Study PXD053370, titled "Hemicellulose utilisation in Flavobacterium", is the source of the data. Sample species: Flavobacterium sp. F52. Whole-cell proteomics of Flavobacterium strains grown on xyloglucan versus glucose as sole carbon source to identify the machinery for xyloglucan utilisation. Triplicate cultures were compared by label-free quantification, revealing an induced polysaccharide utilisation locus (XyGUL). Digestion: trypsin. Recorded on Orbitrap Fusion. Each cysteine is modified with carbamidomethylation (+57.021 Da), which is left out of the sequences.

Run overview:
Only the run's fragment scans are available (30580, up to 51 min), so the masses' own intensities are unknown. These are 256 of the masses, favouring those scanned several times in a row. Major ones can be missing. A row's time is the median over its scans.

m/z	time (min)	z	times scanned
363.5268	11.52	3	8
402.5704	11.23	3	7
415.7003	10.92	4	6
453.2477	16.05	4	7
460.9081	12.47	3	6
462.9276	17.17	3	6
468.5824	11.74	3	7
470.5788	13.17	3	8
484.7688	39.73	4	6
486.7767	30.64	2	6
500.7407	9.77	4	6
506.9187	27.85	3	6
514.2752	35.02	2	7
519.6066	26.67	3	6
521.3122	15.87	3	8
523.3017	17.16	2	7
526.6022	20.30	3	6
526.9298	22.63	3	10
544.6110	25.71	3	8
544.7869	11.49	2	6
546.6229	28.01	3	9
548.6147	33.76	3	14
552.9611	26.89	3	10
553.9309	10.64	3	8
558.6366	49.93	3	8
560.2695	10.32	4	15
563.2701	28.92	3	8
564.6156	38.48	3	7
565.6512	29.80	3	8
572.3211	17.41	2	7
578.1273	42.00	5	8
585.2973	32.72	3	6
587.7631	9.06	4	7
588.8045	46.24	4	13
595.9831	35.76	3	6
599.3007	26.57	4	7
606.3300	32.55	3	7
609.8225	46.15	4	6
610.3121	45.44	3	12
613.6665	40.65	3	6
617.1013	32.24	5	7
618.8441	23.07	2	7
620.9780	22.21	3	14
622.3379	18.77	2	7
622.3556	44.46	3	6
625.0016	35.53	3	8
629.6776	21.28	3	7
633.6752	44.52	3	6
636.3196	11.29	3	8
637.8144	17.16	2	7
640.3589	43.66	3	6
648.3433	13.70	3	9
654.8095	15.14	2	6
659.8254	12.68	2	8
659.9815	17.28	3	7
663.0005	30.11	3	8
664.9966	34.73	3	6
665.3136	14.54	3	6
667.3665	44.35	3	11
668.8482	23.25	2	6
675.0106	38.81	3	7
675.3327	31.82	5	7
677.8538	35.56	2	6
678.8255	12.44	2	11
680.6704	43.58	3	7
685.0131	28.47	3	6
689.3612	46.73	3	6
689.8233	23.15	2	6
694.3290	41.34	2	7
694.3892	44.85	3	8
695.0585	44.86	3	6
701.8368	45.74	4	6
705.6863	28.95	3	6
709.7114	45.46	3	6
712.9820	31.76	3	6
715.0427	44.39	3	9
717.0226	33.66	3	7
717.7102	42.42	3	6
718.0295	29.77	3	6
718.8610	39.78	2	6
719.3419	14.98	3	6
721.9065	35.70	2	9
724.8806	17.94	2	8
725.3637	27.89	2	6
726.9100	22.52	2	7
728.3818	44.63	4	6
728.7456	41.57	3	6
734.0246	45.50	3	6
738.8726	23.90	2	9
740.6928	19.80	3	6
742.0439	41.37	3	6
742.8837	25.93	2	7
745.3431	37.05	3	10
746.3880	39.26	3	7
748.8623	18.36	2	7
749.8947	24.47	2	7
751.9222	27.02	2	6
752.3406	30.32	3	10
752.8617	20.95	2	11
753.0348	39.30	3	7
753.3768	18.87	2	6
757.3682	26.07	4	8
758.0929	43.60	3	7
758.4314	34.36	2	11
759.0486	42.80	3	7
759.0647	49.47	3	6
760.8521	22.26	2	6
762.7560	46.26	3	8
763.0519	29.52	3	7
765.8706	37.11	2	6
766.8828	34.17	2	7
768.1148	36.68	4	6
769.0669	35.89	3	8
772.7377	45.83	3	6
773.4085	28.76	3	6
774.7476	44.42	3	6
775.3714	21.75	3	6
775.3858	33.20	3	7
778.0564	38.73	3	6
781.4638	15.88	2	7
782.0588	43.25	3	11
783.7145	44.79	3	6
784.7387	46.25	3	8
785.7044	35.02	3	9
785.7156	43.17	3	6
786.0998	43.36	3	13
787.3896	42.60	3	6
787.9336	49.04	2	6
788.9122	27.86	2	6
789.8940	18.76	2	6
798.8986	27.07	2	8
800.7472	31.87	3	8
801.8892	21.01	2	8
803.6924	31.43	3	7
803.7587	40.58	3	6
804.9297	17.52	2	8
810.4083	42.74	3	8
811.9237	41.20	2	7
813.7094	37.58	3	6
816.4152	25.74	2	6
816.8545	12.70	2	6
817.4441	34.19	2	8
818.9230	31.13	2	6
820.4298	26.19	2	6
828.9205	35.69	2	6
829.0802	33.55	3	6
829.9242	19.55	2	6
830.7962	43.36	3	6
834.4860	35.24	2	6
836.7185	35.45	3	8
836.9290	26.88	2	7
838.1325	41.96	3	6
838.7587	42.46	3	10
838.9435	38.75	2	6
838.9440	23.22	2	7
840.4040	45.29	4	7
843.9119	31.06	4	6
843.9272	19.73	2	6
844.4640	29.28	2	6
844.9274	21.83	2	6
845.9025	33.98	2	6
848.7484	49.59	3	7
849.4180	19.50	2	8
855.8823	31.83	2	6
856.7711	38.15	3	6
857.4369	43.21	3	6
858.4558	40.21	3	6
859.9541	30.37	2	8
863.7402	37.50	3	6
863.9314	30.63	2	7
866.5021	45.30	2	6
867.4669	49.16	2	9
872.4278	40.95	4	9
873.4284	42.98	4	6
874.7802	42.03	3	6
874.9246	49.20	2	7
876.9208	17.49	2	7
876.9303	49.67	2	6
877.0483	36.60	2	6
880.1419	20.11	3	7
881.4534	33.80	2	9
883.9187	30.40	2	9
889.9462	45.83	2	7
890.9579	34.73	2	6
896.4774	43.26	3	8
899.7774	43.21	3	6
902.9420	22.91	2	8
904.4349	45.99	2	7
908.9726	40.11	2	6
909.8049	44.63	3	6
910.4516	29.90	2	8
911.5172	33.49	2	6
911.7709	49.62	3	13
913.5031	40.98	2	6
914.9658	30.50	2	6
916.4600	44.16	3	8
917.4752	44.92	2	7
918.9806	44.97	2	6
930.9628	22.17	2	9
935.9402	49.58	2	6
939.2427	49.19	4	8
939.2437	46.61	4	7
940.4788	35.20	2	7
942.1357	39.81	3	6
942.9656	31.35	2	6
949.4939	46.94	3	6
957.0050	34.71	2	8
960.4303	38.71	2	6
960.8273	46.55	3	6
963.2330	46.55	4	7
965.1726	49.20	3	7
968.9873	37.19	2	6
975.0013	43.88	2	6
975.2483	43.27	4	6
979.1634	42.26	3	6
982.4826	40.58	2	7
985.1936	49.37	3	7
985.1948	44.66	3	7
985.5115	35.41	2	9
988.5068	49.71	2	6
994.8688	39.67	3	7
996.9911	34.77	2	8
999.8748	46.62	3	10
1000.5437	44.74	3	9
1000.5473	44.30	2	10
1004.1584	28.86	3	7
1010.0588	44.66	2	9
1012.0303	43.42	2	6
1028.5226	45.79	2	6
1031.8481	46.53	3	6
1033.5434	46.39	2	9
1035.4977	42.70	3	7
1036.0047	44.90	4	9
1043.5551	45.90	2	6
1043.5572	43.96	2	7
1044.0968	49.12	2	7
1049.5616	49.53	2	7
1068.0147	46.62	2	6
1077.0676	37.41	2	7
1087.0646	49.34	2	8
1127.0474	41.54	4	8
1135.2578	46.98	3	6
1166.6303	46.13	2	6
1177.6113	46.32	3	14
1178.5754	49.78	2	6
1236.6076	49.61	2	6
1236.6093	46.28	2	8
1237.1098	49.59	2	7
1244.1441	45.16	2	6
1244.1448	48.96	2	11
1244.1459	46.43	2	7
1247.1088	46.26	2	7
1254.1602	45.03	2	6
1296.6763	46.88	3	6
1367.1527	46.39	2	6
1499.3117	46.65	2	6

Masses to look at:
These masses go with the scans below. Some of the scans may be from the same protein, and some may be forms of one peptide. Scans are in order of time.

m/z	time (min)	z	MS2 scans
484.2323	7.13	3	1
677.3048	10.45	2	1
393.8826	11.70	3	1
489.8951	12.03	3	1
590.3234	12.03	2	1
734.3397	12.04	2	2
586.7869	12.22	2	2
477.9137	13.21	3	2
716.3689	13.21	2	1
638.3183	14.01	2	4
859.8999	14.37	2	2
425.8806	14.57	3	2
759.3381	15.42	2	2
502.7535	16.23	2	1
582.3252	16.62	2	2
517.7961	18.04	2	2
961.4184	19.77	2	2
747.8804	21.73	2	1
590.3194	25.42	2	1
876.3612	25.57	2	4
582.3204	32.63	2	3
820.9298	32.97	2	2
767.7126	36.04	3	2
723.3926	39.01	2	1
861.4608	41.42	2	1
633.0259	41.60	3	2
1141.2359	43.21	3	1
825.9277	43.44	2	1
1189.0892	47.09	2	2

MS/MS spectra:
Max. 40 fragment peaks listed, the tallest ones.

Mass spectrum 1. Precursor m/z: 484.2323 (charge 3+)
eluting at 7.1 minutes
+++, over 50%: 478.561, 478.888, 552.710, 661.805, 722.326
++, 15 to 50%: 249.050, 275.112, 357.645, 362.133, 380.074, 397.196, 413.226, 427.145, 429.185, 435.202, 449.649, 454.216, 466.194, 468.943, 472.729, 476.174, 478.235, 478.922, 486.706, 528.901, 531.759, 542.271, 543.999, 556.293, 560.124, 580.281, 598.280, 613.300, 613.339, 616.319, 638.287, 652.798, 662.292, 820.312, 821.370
Matched peaks: 413.226 y3; 542.271 y4; 613.300 y5; 661.805 y11^2; 652.798 y11-18^2; 821.370 b7-17; 478.235 parent-18^3; 478.561 parent-17^3
Candidates, best first:
  KEYSSDKAETHR | probable

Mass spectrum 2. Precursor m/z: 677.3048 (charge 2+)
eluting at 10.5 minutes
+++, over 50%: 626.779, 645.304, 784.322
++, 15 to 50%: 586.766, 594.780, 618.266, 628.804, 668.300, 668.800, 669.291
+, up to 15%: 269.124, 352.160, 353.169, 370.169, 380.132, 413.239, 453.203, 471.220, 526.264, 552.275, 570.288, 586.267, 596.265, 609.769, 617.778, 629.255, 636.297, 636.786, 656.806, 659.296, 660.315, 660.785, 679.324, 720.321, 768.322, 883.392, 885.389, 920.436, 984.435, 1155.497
Matched peaks: 784.322 y7; 883.392 y8; 984.435 y9; 1155.497 y11; 626.779 y12^2; 370.169 b4; 471.220 b5; 570.288 b6; 720.321 y7-64; 920.436 y9-64; 594.780 y12-64^2; 617.778 y12-18^2; 618.266 y12-17^2; 352.160 b4-18; 453.203 b5-18; 552.275 b6-18; 645.304 parent-64^2; 668.300 parent-18^2; 668.800 parent-17^2; 269.124 internal-PGN
Candidates, best first:
  TPGNTVSNM(+15.99)SSSR | probable

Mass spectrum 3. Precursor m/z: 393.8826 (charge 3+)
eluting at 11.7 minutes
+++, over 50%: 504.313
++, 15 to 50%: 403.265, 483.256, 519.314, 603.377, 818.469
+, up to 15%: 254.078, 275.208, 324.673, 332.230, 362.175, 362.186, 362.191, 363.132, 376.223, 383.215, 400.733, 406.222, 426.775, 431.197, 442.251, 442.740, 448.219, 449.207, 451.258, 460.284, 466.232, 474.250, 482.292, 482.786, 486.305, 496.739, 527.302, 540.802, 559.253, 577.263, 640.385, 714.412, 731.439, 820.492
Matched peaks: 275.208 y2; 332.230 y3; 403.265 y4; 504.313 y5; 603.377 y6; 731.439 y7; 818.469 y8; 483.256 y9^2; 362.175 b3; 449.207 b4; 577.263 b5; 486.305 y5-18; 714.412 y7-17; 400.733 y8-18^2; 451.258 y9-64^2; 474.250 y9-18^2; 431.197 b4-18; 559.253 b5-18; 363.132 internal-M(+15.99)SQ
Candidates, best first:
  TLM(+15.99)SQVTAGKK | confident

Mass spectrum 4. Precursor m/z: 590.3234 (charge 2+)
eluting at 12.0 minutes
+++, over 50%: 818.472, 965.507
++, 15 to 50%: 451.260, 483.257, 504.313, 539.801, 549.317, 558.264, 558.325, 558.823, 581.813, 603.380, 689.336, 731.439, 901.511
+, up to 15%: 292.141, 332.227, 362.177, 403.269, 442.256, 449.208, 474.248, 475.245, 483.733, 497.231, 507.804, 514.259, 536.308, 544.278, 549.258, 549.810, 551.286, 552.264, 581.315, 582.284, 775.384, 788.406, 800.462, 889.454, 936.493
The same neutral mass as scan 3, in a different charge state and at about the same time. Shared peaks include that scan's b4, y3, y4, y5, y6, y7, y8 and y9^2.
Matched peaks: 332.227 y3; 403.269 y4; 504.313 y5; 603.380 y6; 731.439 y7; 818.472 y8; 965.507 y9; 483.257 y9^2; 539.801 y10^2; 362.177 b3; 449.208 b4; 800.462 y8-18; 901.511 y9-64; 451.260 y9-64^2; 474.248 y9-18^2; 558.325 parent-64^2; 581.315 parent-18^2; 581.813 parent-17^2; 558.823 parent-64^2 13C
Candidates, best first:
  TLM(+15.99)SQVTAGKK | confident

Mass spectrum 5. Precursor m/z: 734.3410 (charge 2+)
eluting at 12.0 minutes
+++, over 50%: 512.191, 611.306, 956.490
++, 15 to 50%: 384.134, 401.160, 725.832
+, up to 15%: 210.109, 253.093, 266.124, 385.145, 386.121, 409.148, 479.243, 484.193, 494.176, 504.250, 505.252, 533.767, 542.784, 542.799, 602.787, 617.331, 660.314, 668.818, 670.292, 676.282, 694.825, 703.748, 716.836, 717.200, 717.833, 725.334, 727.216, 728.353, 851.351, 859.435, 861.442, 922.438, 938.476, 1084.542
Matched peaks: 504.250 y5; 617.331 y6; 859.435 y8; 956.490 y9; 1084.542 y10; 542.784 y10^2; 611.306 y11^2; 668.818 y12^2; 384.134 b3; 512.191 b4; 851.351 b7; 938.476 y9-18; 533.767 y10-18^2; 602.787 y11-17^2; 660.314 y12-17^2; 494.176 b4-18; 484.193 a4; 725.334 parent-18^2; 725.832 parent-17^2; 253.093 internal-DH; 266.124 internal-HQ
Candidates, best first:
  MDHQPNQLSGGQR | confident

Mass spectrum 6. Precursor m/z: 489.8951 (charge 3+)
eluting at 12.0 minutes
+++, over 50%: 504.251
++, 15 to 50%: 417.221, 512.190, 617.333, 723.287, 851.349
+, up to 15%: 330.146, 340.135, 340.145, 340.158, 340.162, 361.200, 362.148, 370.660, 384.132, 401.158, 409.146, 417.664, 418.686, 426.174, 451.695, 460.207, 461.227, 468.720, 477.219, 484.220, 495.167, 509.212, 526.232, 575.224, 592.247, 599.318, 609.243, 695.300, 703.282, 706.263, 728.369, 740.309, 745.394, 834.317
Same neutral mass as scan 5, at another charge and at about the same time. The peaks in common include that scan's b3, b4, b7, y5 and y6.
Matched peaks: 417.221 y4; 504.251 y5; 617.333 y6; 745.394 y7; 384.132 b3; 512.190 b4; 609.243 b5; 723.287 b6; 362.148 b6^2; 851.349 b7; 426.174 b7^2; 526.232 b9^2; 599.318 y6-18; 728.369 y7-17; 495.167 b4-17; 706.263 b6-17; 834.317 b7-17; 417.664 b7-17^2; 484.220 parent-17^3; 340.162 internal-QPN; 477.219 internal-HQPN
Candidates, best first:
  MDHQPNQLSGGQR | confident

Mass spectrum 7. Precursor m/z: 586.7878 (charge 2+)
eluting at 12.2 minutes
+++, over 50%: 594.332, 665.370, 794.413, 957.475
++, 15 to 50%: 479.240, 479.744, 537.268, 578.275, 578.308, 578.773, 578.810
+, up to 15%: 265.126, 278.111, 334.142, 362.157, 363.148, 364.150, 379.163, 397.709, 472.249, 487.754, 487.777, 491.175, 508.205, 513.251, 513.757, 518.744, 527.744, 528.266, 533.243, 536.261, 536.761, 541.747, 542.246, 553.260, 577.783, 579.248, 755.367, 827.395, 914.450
Matched peaks: 594.332 y4; 665.370 y5; 794.413 y6; 397.709 y6^2; 957.475 y7; 479.240 y7^2; 536.261 y8^2; 379.163 b3; 508.205 b4; 527.744 y8-17^2; 491.175 b4-17; 577.783 parent-18^2; 578.275 parent-17^2; 278.111 internal-NY; 364.150 internal-YEA; 479.744 y7^2 13C
Candidates, best first:
  TNYEAYQKR | confident

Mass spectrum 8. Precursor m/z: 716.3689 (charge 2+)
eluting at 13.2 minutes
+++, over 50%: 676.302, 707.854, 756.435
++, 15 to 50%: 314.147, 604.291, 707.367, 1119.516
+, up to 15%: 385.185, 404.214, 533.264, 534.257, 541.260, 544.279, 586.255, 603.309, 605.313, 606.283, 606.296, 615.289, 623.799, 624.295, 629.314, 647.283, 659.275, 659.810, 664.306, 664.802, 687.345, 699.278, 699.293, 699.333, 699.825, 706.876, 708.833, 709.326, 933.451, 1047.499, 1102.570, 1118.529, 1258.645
Matched peaks: 756.435 y6; 676.302 b5; 629.314 b10^2; 659.275 b5-17; 707.367 parent-18^2; 707.854 parent-17^2
Candidates, best first:
  RFEQDPIQKDR | possible
Apparently also in the isolation window: NAQANSEIAENAAK [z=2] - 314.147 b3; 385.185 b4; 586.255 b6; 603.309 y6

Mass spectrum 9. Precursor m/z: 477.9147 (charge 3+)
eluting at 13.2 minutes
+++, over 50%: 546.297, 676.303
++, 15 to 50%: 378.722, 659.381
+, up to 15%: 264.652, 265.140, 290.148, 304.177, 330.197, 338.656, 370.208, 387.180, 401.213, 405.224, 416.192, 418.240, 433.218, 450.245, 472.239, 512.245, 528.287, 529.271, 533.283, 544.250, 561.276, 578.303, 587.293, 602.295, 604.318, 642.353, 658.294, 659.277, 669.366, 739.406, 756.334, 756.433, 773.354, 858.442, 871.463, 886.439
Matched peaks: 290.148 y2; 418.240 y3; 546.297 y4; 659.381 y5; 330.197 y5^2; 756.433 y6; 378.722 y6^2; 871.463 y7; 304.177 b2; 433.218 b3; 561.276 b4; 676.303 b5; 338.656 b5^2; 773.354 b6; 387.180 b6^2; 886.439 b7; 401.213 y3-17; 528.287 y4-18; 529.271 y4-17; 265.140 y4-17^2; 642.353 y5-17; 739.406 y6-17; 370.208 y6-17^2; 416.192 b3-17; 544.250 b4-17; 658.294 b5-18; 659.277 b5-17; 756.334 b6-17; 405.224 a3; 533.283 a4; 858.442 a7; 472.239 parent-17^3
Candidates, best first:
  RFEQDPIQKDR | confident

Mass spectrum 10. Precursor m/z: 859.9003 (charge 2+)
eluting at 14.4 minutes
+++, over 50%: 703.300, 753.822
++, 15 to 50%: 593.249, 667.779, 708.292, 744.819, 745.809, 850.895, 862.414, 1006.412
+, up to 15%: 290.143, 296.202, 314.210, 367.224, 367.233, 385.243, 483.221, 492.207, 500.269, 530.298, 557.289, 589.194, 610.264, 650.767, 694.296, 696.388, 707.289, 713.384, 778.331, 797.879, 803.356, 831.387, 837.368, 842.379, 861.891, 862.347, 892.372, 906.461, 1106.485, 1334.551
Matched peaks: -
Candidates, best first: not identified

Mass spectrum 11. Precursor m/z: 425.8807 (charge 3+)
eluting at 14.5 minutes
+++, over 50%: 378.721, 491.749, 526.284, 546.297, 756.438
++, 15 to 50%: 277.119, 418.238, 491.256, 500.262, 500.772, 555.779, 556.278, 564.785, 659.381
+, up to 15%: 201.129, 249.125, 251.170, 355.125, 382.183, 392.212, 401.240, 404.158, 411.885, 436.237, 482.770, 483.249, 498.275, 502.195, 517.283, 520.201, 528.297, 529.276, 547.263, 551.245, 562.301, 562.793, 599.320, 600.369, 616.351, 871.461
Compared with scan 9, the neutral mass is about 156.10 Da lighter. Recurring here: that scan's y3, y4, y5, y6, y6^2 and y7. Shifted by that mass: scan 9's b3 to 277.119 (b2 here), b5 to 520.201 (b4 here).
Matched peaks: 418.238 y3; 546.297 y4; 659.381 y5; 756.438 y6; 378.721 y6^2; 871.461 y7; 436.237 y7^2; 500.262 y8^2; 564.785 y9^2; 277.119 b2; 520.201 b4; 528.297 y4-18; 529.276 y4-17; 491.256 y8-18^2; 491.749 y8-17^2; 555.779 y9-18^2; 556.278 y9-17^2; 502.195 b4-18; 249.125 a2
Candidates, best first:
  FEQDPIQKDR | confident

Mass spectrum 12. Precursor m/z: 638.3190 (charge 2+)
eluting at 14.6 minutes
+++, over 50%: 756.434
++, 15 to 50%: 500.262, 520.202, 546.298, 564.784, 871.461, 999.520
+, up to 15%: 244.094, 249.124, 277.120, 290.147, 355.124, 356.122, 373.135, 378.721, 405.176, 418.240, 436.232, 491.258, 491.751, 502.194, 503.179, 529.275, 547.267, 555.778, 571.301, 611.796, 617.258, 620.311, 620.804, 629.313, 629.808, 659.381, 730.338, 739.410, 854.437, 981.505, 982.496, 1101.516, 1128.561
Same neutral mass as scan 11, in a different charge state and at about the same time. Recurring here: that scan's y4, y5, y6, y6^2, y7, y7^2, y8^2 and y9^2.
Matched peaks: 290.147 y2; 418.240 y3; 546.298 y4; 659.381 y5; 756.434 y6; 378.721 y6^2; 871.461 y7; 436.232 y7^2; 999.520 y8; 500.262 y8^2; 1128.561 y9; 564.784 y9^2; 277.120 b2; 405.176 b3; 520.202 b4; 617.258 b5; 730.338 b6; 1101.516 b9; 529.275 y4-17; 739.410 y6-17; 854.437 y7-17; 981.505 y8-18; 982.496 y8-17; 491.258 y8-18^2; 491.751 y8-17^2; 555.778 y9-18^2; 502.194 b4-18; 503.179 b4-17; 249.124 a2; 629.313 parent-18^2; 629.808 parent-17^2; 244.094 internal-QD; 355.124 internal-EQD-18; 373.135 internal-EQD
Candidates, best first:
  FEQDPIQKDR | confident

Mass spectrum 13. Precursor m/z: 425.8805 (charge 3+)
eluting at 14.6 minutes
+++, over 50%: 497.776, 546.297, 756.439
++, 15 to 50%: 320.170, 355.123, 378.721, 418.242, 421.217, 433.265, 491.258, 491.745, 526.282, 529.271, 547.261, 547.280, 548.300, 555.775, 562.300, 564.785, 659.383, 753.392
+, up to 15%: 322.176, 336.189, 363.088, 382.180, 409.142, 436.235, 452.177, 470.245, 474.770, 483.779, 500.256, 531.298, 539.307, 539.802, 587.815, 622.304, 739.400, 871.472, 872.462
Same precursor as scan 11 and at about the same time. Shared peaks include that scan's y4, y5, y6, y6^2, y7, y7^2, y8^2 and y9^2.
Matched peaks: 418.242 y3; 546.297 y4; 659.383 y5; 756.439 y6; 378.721 y6^2; 871.472 y7; 436.235 y7^2; 500.256 y8^2; 564.785 y9^2; 529.271 y4-17; 739.400 y6-17; 491.258 y8-18^2; 491.745 y8-17^2; 555.775 y9-18^2
Candidates, best first:
  FEQDPIQKDR | confident

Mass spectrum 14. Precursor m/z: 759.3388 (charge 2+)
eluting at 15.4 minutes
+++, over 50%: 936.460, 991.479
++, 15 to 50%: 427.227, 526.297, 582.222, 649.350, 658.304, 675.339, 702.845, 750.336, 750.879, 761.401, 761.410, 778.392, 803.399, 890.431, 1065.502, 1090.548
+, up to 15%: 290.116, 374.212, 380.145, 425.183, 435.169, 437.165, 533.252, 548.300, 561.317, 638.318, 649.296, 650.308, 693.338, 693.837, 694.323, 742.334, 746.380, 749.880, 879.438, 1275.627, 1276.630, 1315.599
Matched peaks: 548.300 y5; 649.350 y6; 778.392 y7; 879.438 y8; 936.460 y9; 1065.502 y10; 533.252 y10^2; 1315.599 y12; 658.304 y12^2; 290.116 b3; 582.222 b5; 649.296 y12-18^2; 435.169 b4-18; 750.336 parent-18^2; 380.145 internal-SYE; 437.165 internal-SYEG
Candidates, best first:
  MASYEGTETTNSVK | confident

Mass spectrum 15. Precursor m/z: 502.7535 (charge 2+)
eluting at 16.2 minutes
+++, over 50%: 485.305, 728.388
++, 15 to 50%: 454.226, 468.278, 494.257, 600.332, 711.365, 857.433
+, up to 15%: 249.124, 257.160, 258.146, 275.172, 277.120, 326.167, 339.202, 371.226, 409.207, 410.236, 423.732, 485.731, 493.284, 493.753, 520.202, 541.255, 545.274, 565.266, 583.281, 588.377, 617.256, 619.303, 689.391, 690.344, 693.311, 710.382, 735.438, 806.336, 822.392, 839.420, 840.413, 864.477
Relative to scan 13, this peptide measures about 271.13 Da lighter. Moved by the same mass: scan 13's y4 to 275.172 (y2 here), y6 to 485.305 (y4 here), y7 to 600.332 (y5 here).
Matched peaks: 275.172 y2; 485.305 y4; 600.332 y5; 728.388 y6; 857.433 y7; 277.120 b2; 520.202 b4; 617.256 b5; 257.160 y2-18; 258.146 y2-17; 371.226 y3-17; 468.278 y4-17; 710.382 y6-18; 711.365 y6-17; 839.420 y7-18; 840.413 y7-17; 249.124 a2; 493.753 parent-18^2; 326.167 internal-DPI; 339.202 internal-PIQ; 454.226 internal-QDPI
Candidates, best first:
  FEQDPIQK | confident

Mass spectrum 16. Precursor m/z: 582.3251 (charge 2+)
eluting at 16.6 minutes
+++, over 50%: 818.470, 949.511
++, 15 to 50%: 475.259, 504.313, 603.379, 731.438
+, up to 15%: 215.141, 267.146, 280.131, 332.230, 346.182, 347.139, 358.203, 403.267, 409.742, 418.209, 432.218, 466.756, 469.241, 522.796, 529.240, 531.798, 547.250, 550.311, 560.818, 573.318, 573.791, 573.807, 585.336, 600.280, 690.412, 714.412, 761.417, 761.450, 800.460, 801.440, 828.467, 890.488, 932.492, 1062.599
Compared with scan 3, this peptide measures about 15.99 Da lighter. The peaks in common include scan 3's y3, y4, y5, y6, y7 and y8. Shifted by that mass, divided by the ion's charge: that scan's b3 to 346.182, y9^2 to 475.259.
Matched peaks: 332.230 y3; 403.267 y4; 504.313 y5; 603.379 y6; 731.438 y7; 818.470 y8; 409.742 y8^2; 949.511 y9; 475.259 y9^2; 1062.599 y10; 531.798 y10^2; 215.141 b2; 346.182 b3; 714.412 y7-17; 800.460 y8-18; 801.440 y8-17; 932.492 y9-17; 466.756 y9-17^2; 522.796 y10-18^2; 573.318 parent-18^2; 573.807 parent-17^2; 347.139 internal-MSQ
Candidates, best first:
  TLMSQVTAGKK | confident

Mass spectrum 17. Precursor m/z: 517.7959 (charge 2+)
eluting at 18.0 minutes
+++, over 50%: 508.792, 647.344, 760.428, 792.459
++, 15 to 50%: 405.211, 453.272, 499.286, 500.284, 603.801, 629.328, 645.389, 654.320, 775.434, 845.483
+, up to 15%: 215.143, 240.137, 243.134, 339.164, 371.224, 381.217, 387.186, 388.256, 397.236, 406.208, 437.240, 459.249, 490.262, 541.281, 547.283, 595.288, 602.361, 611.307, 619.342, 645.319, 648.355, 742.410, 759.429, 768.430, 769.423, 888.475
Matched peaks: 388.256 y3; 645.389 y5; 792.459 y6; 453.272 y7^2; 243.134 b2; 647.344 b5; 760.428 b6; 888.475 b7; 371.224 y3-17; 499.286 y4-18; 775.434 y6-17; 500.284 b4-18; 629.328 b5-18; 742.410 b6-18; 215.143 a2; 619.342 a5; 508.792 parent-18^2; 405.211 internal-FKE
Candidates, best first:
  EIFKEIQK | confident

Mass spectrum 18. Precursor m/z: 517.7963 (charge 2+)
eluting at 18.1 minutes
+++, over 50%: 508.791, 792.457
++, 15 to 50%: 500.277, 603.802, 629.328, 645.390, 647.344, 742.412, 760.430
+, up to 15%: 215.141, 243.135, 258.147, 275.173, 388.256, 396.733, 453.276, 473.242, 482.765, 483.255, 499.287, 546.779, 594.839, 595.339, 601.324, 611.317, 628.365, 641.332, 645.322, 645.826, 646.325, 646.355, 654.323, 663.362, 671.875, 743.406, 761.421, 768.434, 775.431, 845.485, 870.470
The same precursor as scan 17 and at about the same time. The peaks in common include that scan's b2, b5, b6, y3, y5, y6 and y7^2.
Matched peaks: 275.173 y2; 388.256 y3; 645.390 y5; 792.457 y6; 396.733 y6^2; 453.276 y7^2; 243.135 b2; 647.344 b5; 760.430 b6; 258.147 y2-17; 499.287 y4-18; 628.365 y5-17; 775.431 y6-17; 500.277 b4-18; 629.328 b5-18; 742.412 b6-18; 743.406 b6-17; 870.470 b7-18; 215.141 a2; 508.791 parent-18^2
Candidates, best first:
  EIFKEIQK | confident

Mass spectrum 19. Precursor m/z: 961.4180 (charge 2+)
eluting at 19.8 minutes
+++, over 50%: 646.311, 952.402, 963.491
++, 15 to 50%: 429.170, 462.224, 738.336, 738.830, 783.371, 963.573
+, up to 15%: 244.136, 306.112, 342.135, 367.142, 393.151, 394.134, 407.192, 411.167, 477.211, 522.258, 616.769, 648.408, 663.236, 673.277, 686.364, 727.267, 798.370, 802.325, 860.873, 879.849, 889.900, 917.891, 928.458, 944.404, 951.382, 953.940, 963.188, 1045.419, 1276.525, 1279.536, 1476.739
Matched peaks: 462.224 y4; 646.311 y6; 783.371 y7; 738.336 y13^2; 860.873 y16^2; 917.891 y18^2; 673.277 b8; 951.382 b10; 1276.525 b13; 616.769 y11-17^2; 429.170 b6-18; 802.325 b9-18; 952.402 parent-18^2
Candidates, best first:
  SGGSGTPEFMSTHPSDATR | probable

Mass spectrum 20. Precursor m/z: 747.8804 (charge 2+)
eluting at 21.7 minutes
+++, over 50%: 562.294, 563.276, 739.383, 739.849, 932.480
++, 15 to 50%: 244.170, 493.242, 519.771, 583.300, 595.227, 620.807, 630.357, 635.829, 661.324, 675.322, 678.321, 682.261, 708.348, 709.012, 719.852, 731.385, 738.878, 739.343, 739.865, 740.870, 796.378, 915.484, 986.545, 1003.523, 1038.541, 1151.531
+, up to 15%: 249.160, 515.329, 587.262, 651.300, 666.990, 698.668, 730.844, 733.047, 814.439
Matched peaks: 244.170 y2; 932.480 y9; 1003.523 y10; 563.276 b5; 731.385 b7; 675.322 y13-17^2; 738.878 parent-18^2; 739.383 parent-17^2
Candidates, best first:
  KDTFAPANVSGYPK | probable

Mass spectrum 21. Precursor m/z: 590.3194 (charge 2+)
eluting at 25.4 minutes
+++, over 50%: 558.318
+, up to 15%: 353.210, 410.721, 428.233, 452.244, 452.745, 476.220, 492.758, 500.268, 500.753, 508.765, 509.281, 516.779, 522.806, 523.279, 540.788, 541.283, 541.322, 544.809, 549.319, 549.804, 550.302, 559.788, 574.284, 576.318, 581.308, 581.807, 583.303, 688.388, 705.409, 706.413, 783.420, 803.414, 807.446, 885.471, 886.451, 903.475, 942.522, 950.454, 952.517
Matched peaks: 705.409 y5; 353.210 y5^2; 410.721 y6^2; 540.788 y8^2; 428.233 y3-17; 541.322 y4-17; 688.388 y5-17; 803.414 y6-17; 903.475 y7-64; 950.454 y7-17; 558.318 parent-64^2; 581.308 parent-18^2; 581.807 parent-17^2
Candidates, best first:
  VLM(+15.99)DFLNRR | probable

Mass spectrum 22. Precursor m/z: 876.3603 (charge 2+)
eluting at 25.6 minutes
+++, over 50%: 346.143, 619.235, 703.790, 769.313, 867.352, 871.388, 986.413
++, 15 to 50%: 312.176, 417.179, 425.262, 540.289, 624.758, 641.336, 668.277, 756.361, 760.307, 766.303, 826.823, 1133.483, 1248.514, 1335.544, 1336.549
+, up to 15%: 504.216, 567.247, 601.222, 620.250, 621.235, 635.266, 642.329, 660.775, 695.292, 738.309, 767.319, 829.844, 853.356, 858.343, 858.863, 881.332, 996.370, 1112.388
Matched peaks: 312.176 y2; 425.262 y3; 540.289 y4; 641.336 y5; 756.361 y6; 871.388 y7; 986.413 y8; 1133.483 y9; 567.247 y9^2; 1248.514 y10; 624.758 y10^2; 1335.544 y11; 668.277 y11^2; 703.790 y12^2; 769.313 y13^2; 826.823 y14^2; 346.143 b3; 417.179 b4; 504.216 b5; 619.235 b6; 766.303 b7; 881.332 b8; 996.370 b9; 760.307 y13-18^2; 601.222 b6-18; 738.309 a7; 867.352 parent-18^2; 1336.549 y11 13C
Candidates, best first:
  VDMASDFDDDTDIHR | confident

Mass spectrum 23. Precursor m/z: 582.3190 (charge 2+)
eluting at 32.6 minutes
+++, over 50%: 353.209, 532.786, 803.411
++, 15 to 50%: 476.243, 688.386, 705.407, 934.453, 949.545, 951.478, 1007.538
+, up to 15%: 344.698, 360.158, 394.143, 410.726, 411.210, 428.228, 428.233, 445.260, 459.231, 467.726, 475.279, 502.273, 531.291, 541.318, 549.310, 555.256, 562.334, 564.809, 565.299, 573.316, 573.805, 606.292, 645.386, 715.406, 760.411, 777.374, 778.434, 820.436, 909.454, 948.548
Compared with scan 21, this peptide measures about 16.00 Da lighter. The peaks in common include scan 21's y5, y5^2 and y6^2. Shifted by that mass, divided by the ion's charge: scan 21's y8^2 to 532.786.
Matched peaks: 445.260 y3; 705.407 y5; 353.209 y5^2; 820.436 y6; 410.726 y6^2; 951.478 y7; 476.243 y7^2; 532.786 y8^2; 459.231 b4; 606.292 b5; 428.233 y3-17; 541.318 y4-17; 688.386 y5-17; 344.698 y5-17^2; 803.411 y6-17; 934.453 y7-17; 467.726 y7-17^2; 573.316 parent-18^2; 573.805 parent-17^2; 360.158 internal-LMD; 394.143 internal-MDF
Candidates, best first:
  VLMDFLNRR | confident

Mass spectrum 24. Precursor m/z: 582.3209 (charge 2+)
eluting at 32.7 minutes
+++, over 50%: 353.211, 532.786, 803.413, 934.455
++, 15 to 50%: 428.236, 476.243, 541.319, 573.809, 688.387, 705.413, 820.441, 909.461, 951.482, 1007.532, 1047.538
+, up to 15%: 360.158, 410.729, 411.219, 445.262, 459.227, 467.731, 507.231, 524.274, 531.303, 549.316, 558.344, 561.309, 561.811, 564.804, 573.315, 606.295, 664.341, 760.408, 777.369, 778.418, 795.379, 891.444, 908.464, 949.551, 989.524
The same precursor as scan 23 and at about the same time. Shared peaks include scan 23's b5, y3, y5, y5^2, y6, y7, y7^2 and y8^2.
Matched peaks: 445.262 y3; 558.344 y4; 705.413 y5; 353.211 y5^2; 820.441 y6; 951.482 y7; 476.243 y7^2; 532.786 y8^2; 459.227 b4; 606.295 b5; 989.524 b8; 428.236 y3-17; 541.319 y4-17; 688.387 y5-17; 803.413 y6-17; 934.455 y7-17; 467.731 y7-17^2; 1047.538 y8-17; 524.274 y8-17^2; 573.315 parent-18^2; 573.809 parent-17^2; 360.158 internal-LMD; 531.303 internal-FLNR
Candidates, best first:
  VLMDFLNRR | confident

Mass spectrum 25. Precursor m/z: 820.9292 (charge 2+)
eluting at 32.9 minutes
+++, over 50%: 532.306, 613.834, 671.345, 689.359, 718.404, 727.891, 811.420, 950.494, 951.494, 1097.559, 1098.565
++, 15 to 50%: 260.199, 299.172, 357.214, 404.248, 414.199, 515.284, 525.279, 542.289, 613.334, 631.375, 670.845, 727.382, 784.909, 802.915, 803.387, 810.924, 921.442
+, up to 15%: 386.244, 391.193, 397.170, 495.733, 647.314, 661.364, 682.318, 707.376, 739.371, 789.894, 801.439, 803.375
Matched peaks: -
Candidates, best first: no reliable match
Some peaks fit a peptide that may have been co-isolated: ANLDKFMTSVQGSIK [z=2] - 260.199 y2; 299.172 b3; 404.248 y4; 414.199 b4; 532.306 y5; 542.289 b5; 631.375 y6; 689.359 b6; 718.404 y7; 950.494 y9; 1097.559 y10

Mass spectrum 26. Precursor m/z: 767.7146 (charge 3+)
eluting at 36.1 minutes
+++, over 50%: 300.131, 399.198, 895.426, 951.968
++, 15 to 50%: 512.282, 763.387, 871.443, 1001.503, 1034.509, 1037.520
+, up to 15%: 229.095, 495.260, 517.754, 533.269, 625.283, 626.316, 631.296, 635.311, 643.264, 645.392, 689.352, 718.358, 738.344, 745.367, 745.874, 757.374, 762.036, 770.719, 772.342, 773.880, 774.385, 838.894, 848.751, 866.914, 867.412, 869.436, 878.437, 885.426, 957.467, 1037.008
Matched peaks: 774.385 y6; 871.443 y7; 1034.509 y8; 517.754 y8^2; 745.367 y13^2; 773.880 y14^2; 866.914 y16^2; 895.426 y17^2; 951.968 y18^2; 1001.503 y19^2; 1037.008 y20^2; 229.095 b2; 300.131 b3; 399.198 b4; 512.282 b5; 626.316 b7; 757.374 y6-17; 495.260 b5-17; 738.344 b8-17; 762.036 parent-17^3; 867.412 y16^2 13C
Candidates, best first:
  NNAVIGGEGN(+0.98)GGIIYPELHYGR | probable

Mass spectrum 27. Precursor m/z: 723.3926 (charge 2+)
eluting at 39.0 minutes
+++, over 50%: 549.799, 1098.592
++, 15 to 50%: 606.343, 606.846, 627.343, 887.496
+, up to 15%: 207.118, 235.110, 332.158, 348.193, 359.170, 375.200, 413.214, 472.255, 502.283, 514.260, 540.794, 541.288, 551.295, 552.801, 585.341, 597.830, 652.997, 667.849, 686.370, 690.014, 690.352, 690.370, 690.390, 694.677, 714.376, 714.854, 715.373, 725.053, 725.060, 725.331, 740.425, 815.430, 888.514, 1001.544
Matched peaks: 413.214 y3; 514.260 y4; 627.343 y5; 740.425 y6; 887.496 y7; 1001.544 y8; 1098.592 y9; 549.799 y9^2; 606.343 y10^2; 235.110 b2; 348.193 b3; 540.794 y9-18^2; 597.830 y10-17^2; 714.376 parent-18^2; 359.170 internal-PNF; 375.200 internal-NFL; 472.255 internal-IPNF; 585.341 internal-PNFLL; 606.846 y10^2 13C
Candidates, best first:
  YAIPNFLLTEHK | confident

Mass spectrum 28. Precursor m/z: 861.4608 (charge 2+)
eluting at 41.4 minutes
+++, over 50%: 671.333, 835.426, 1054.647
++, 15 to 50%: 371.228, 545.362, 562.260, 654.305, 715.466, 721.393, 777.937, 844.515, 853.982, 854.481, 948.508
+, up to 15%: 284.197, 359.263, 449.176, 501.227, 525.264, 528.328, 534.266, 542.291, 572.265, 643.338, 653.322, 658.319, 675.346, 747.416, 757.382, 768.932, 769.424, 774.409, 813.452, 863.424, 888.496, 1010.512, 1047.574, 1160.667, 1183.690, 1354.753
Matched peaks: 835.426 y8; 948.508 y9; 1047.574 y10; 1160.667 y11; 747.416 y14^2; 449.176 b4; 562.260 b5; 675.346 b6; 774.409 b7; 658.319 b6-17; 757.382 b7-17; 534.266 a5; 284.197 internal-GIL
Candidates, best first:
  NNYGILVIPGYLGSNK | probable

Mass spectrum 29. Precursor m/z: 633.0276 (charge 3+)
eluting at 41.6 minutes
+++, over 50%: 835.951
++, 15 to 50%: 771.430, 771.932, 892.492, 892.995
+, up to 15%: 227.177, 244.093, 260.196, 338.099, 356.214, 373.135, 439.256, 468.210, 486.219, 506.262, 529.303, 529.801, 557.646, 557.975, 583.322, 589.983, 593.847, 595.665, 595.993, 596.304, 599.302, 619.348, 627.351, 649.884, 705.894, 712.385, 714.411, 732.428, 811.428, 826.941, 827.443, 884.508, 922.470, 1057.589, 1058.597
Matched peaks: 260.196 y2; 506.262 y4; 619.348 y5; 732.428 y6; 1057.589 y9; 529.303 y9^2; 649.884 y11^2; 714.411 y12^2; 771.430 y13^2; 835.951 y14^2; 892.492 y15^2; 227.177 b2; 356.214 b3; 599.302 b5; 712.385 b6; 583.322 b10^2; 705.894 y12-17^2; 826.941 y14-18^2; 827.443 y14-17^2; 627.351 parent-17^3; 244.093 internal-EN; 373.135 internal-ENE; 439.256 internal-PDII; 486.219 internal-LENE; 771.932 y13^2 13C; 892.995 y15^2 13C; 1058.597 y9 13C
Candidates, best first:
  LLENEIKPDIIIMDLK | confident

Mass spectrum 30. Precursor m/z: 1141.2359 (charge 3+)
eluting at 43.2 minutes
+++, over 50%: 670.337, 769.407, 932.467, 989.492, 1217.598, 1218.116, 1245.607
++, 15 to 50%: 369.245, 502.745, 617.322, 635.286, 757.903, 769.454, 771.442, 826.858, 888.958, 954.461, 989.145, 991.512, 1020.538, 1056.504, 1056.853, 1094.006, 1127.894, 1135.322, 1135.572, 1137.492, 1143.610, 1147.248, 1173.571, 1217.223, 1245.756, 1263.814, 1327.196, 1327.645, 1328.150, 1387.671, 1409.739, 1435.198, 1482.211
Matched peaks: 757.903 y14^2; 888.958 y16^2; 954.461 y17^2; 1245.607 y23^2; 369.245 b4; 670.337 b7; 769.407 b8; 932.467 b9; 989.492 b10; 1173.571 b12
Candidates, best first:
  VGVLDADVYGPSMPIMFDVENEKPVSITVDGK | probable

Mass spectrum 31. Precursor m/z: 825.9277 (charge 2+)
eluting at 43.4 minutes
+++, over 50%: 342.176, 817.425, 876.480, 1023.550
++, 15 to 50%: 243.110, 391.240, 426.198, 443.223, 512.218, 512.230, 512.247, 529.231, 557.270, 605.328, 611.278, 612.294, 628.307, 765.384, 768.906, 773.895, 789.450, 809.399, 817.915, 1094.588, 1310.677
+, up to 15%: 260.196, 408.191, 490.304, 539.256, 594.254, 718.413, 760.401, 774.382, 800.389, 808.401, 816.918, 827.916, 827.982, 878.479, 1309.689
Matched peaks: 260.196 y2; 391.240 y3; 490.304 y4; 605.328 y5; 718.413 y6; 789.450 y7; 876.480 y8; 1023.550 y9; 1094.588 y10; 1309.689 y12; 768.906 y14^2; 243.110 b2; 342.176 b3; 443.223 b4; 557.270 b5; 628.307 b6; 760.401 y14-17^2; 426.198 b4-17; 539.256 b5-18; 611.278 b6-17; 816.918 parent-18^2
Candidates, best first:
  NQVTNAFSAIDVMLK | confident

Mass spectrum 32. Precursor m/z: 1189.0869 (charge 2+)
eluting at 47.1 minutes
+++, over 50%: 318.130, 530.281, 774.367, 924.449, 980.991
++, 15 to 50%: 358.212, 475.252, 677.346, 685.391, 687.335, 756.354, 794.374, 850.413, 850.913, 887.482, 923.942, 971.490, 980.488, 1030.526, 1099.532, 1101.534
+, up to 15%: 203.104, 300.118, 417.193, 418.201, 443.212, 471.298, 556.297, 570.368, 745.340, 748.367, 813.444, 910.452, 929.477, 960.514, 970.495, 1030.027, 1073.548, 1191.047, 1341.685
Matched peaks: -
Candidates, best first: unidentified

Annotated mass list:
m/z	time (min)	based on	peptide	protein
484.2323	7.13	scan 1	KEYSSDKAETHR	-
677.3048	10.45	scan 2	TPGNTVSNM(+15.99)SSSR	algC
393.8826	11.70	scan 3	TLM(+15.99)SQVTAGKK	Type VI secretion system contractile sheath protein TssC (A0A246GDC0)
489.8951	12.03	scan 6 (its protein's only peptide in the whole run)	MDHQPNQLSGGQR	ABC transporter ATP-binding protein (A0AA94F0X9) (rests on one peptide)
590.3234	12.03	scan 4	TLM(+15.99)SQVTAGKK	Type VI secretion system contractile sheath protein TssC (A0A246GDC0)
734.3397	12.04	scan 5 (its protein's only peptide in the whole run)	MDHQPNQLSGGQR	ABC transporter ATP-binding protein (A0AA94F0X9) (rests on one peptide)
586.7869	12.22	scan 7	TNYEAYQKR	Dienelactone hydrolase (A0A444W571)
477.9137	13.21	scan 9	RFEQDPIQKDR	Type VI secretion system contractile sheath protein TssC (A0A246GDC0)
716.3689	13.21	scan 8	RFEQDPIQKDR (uncertain)	Type VI secretion system contractile sheath protein TssC (A0A246GDC0), if the peptide is right
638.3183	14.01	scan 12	FEQDPIQKDR	Type VI secretion system contractile sheath protein TssC (A0A246GDC0)
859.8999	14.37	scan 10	unknown	-
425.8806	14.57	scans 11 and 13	FEQDPIQKDR	Type VI secretion system contractile sheath protein TssC (A0A246GDC0)
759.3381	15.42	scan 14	MASYEGTETTNSVK	-
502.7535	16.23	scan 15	FEQDPIQK	Type VI secretion system contractile sheath protein TssC (A0A246GDC0)
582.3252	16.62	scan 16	TLMSQVTAGKK	Type VI secretion system contractile sheath protein TssC (A0A246GDC0)
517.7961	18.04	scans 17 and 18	EIFKEIQK	-
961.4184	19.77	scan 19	SGGSGTPEFMSTHPSDATR	Peptidase M48, Ste24p (A0A444VYY6)
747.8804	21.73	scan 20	KDTFAPANVSGYPK	-
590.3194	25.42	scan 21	VLM(+15.99)DFLNRR	Type VI secretion system contractile sheath protein TssC (A0A246GDC0)
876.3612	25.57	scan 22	VDMASDFDDDTDIHR	-
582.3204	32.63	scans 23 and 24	VLMDFLNRR	Type VI secretion system contractile sheath protein TssC (A0A246GDC0)
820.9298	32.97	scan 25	unknown	-
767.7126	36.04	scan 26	NNAVIGGEGN(+0.98)GGIIYPELHYGR	algC
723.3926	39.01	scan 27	YAIPNFLLTEHK	-
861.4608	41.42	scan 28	NNYGILVIPGYLGSNK	Type VI secretion system contractile sheath protein TssC (A0A246GDC0)
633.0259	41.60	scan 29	LLENEIKPDIIIMDLK	-
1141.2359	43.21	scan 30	VGVLDADVYGPSMPIMFDVENEKPVSITVDGK	-
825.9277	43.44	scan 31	NQVTNAFSAIDVMLK	-
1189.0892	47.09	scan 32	unknown	-

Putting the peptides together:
- Scans 2 and 26: 2 peptides of Phosphomannomutase/phosphoglucomutase (algC, A0AAC9GJ28, Flavobacterium anhuiense). These scans cover residues 283-295 and 325-346 of its 462 residues.
- Scans 3, 4, 9, 11, 12, 13, 15, 16, 21, 23, 24 and 28: 6 peptides of Type VI secretion system contractile sheath protein TssC (BWK62_03160, A0A246GDC0, Flavobacterium columnare). These scans cover residues 182-197, 282-292, 360-368 and 406-416 of its 454 residues. Scan 8 may belong here too.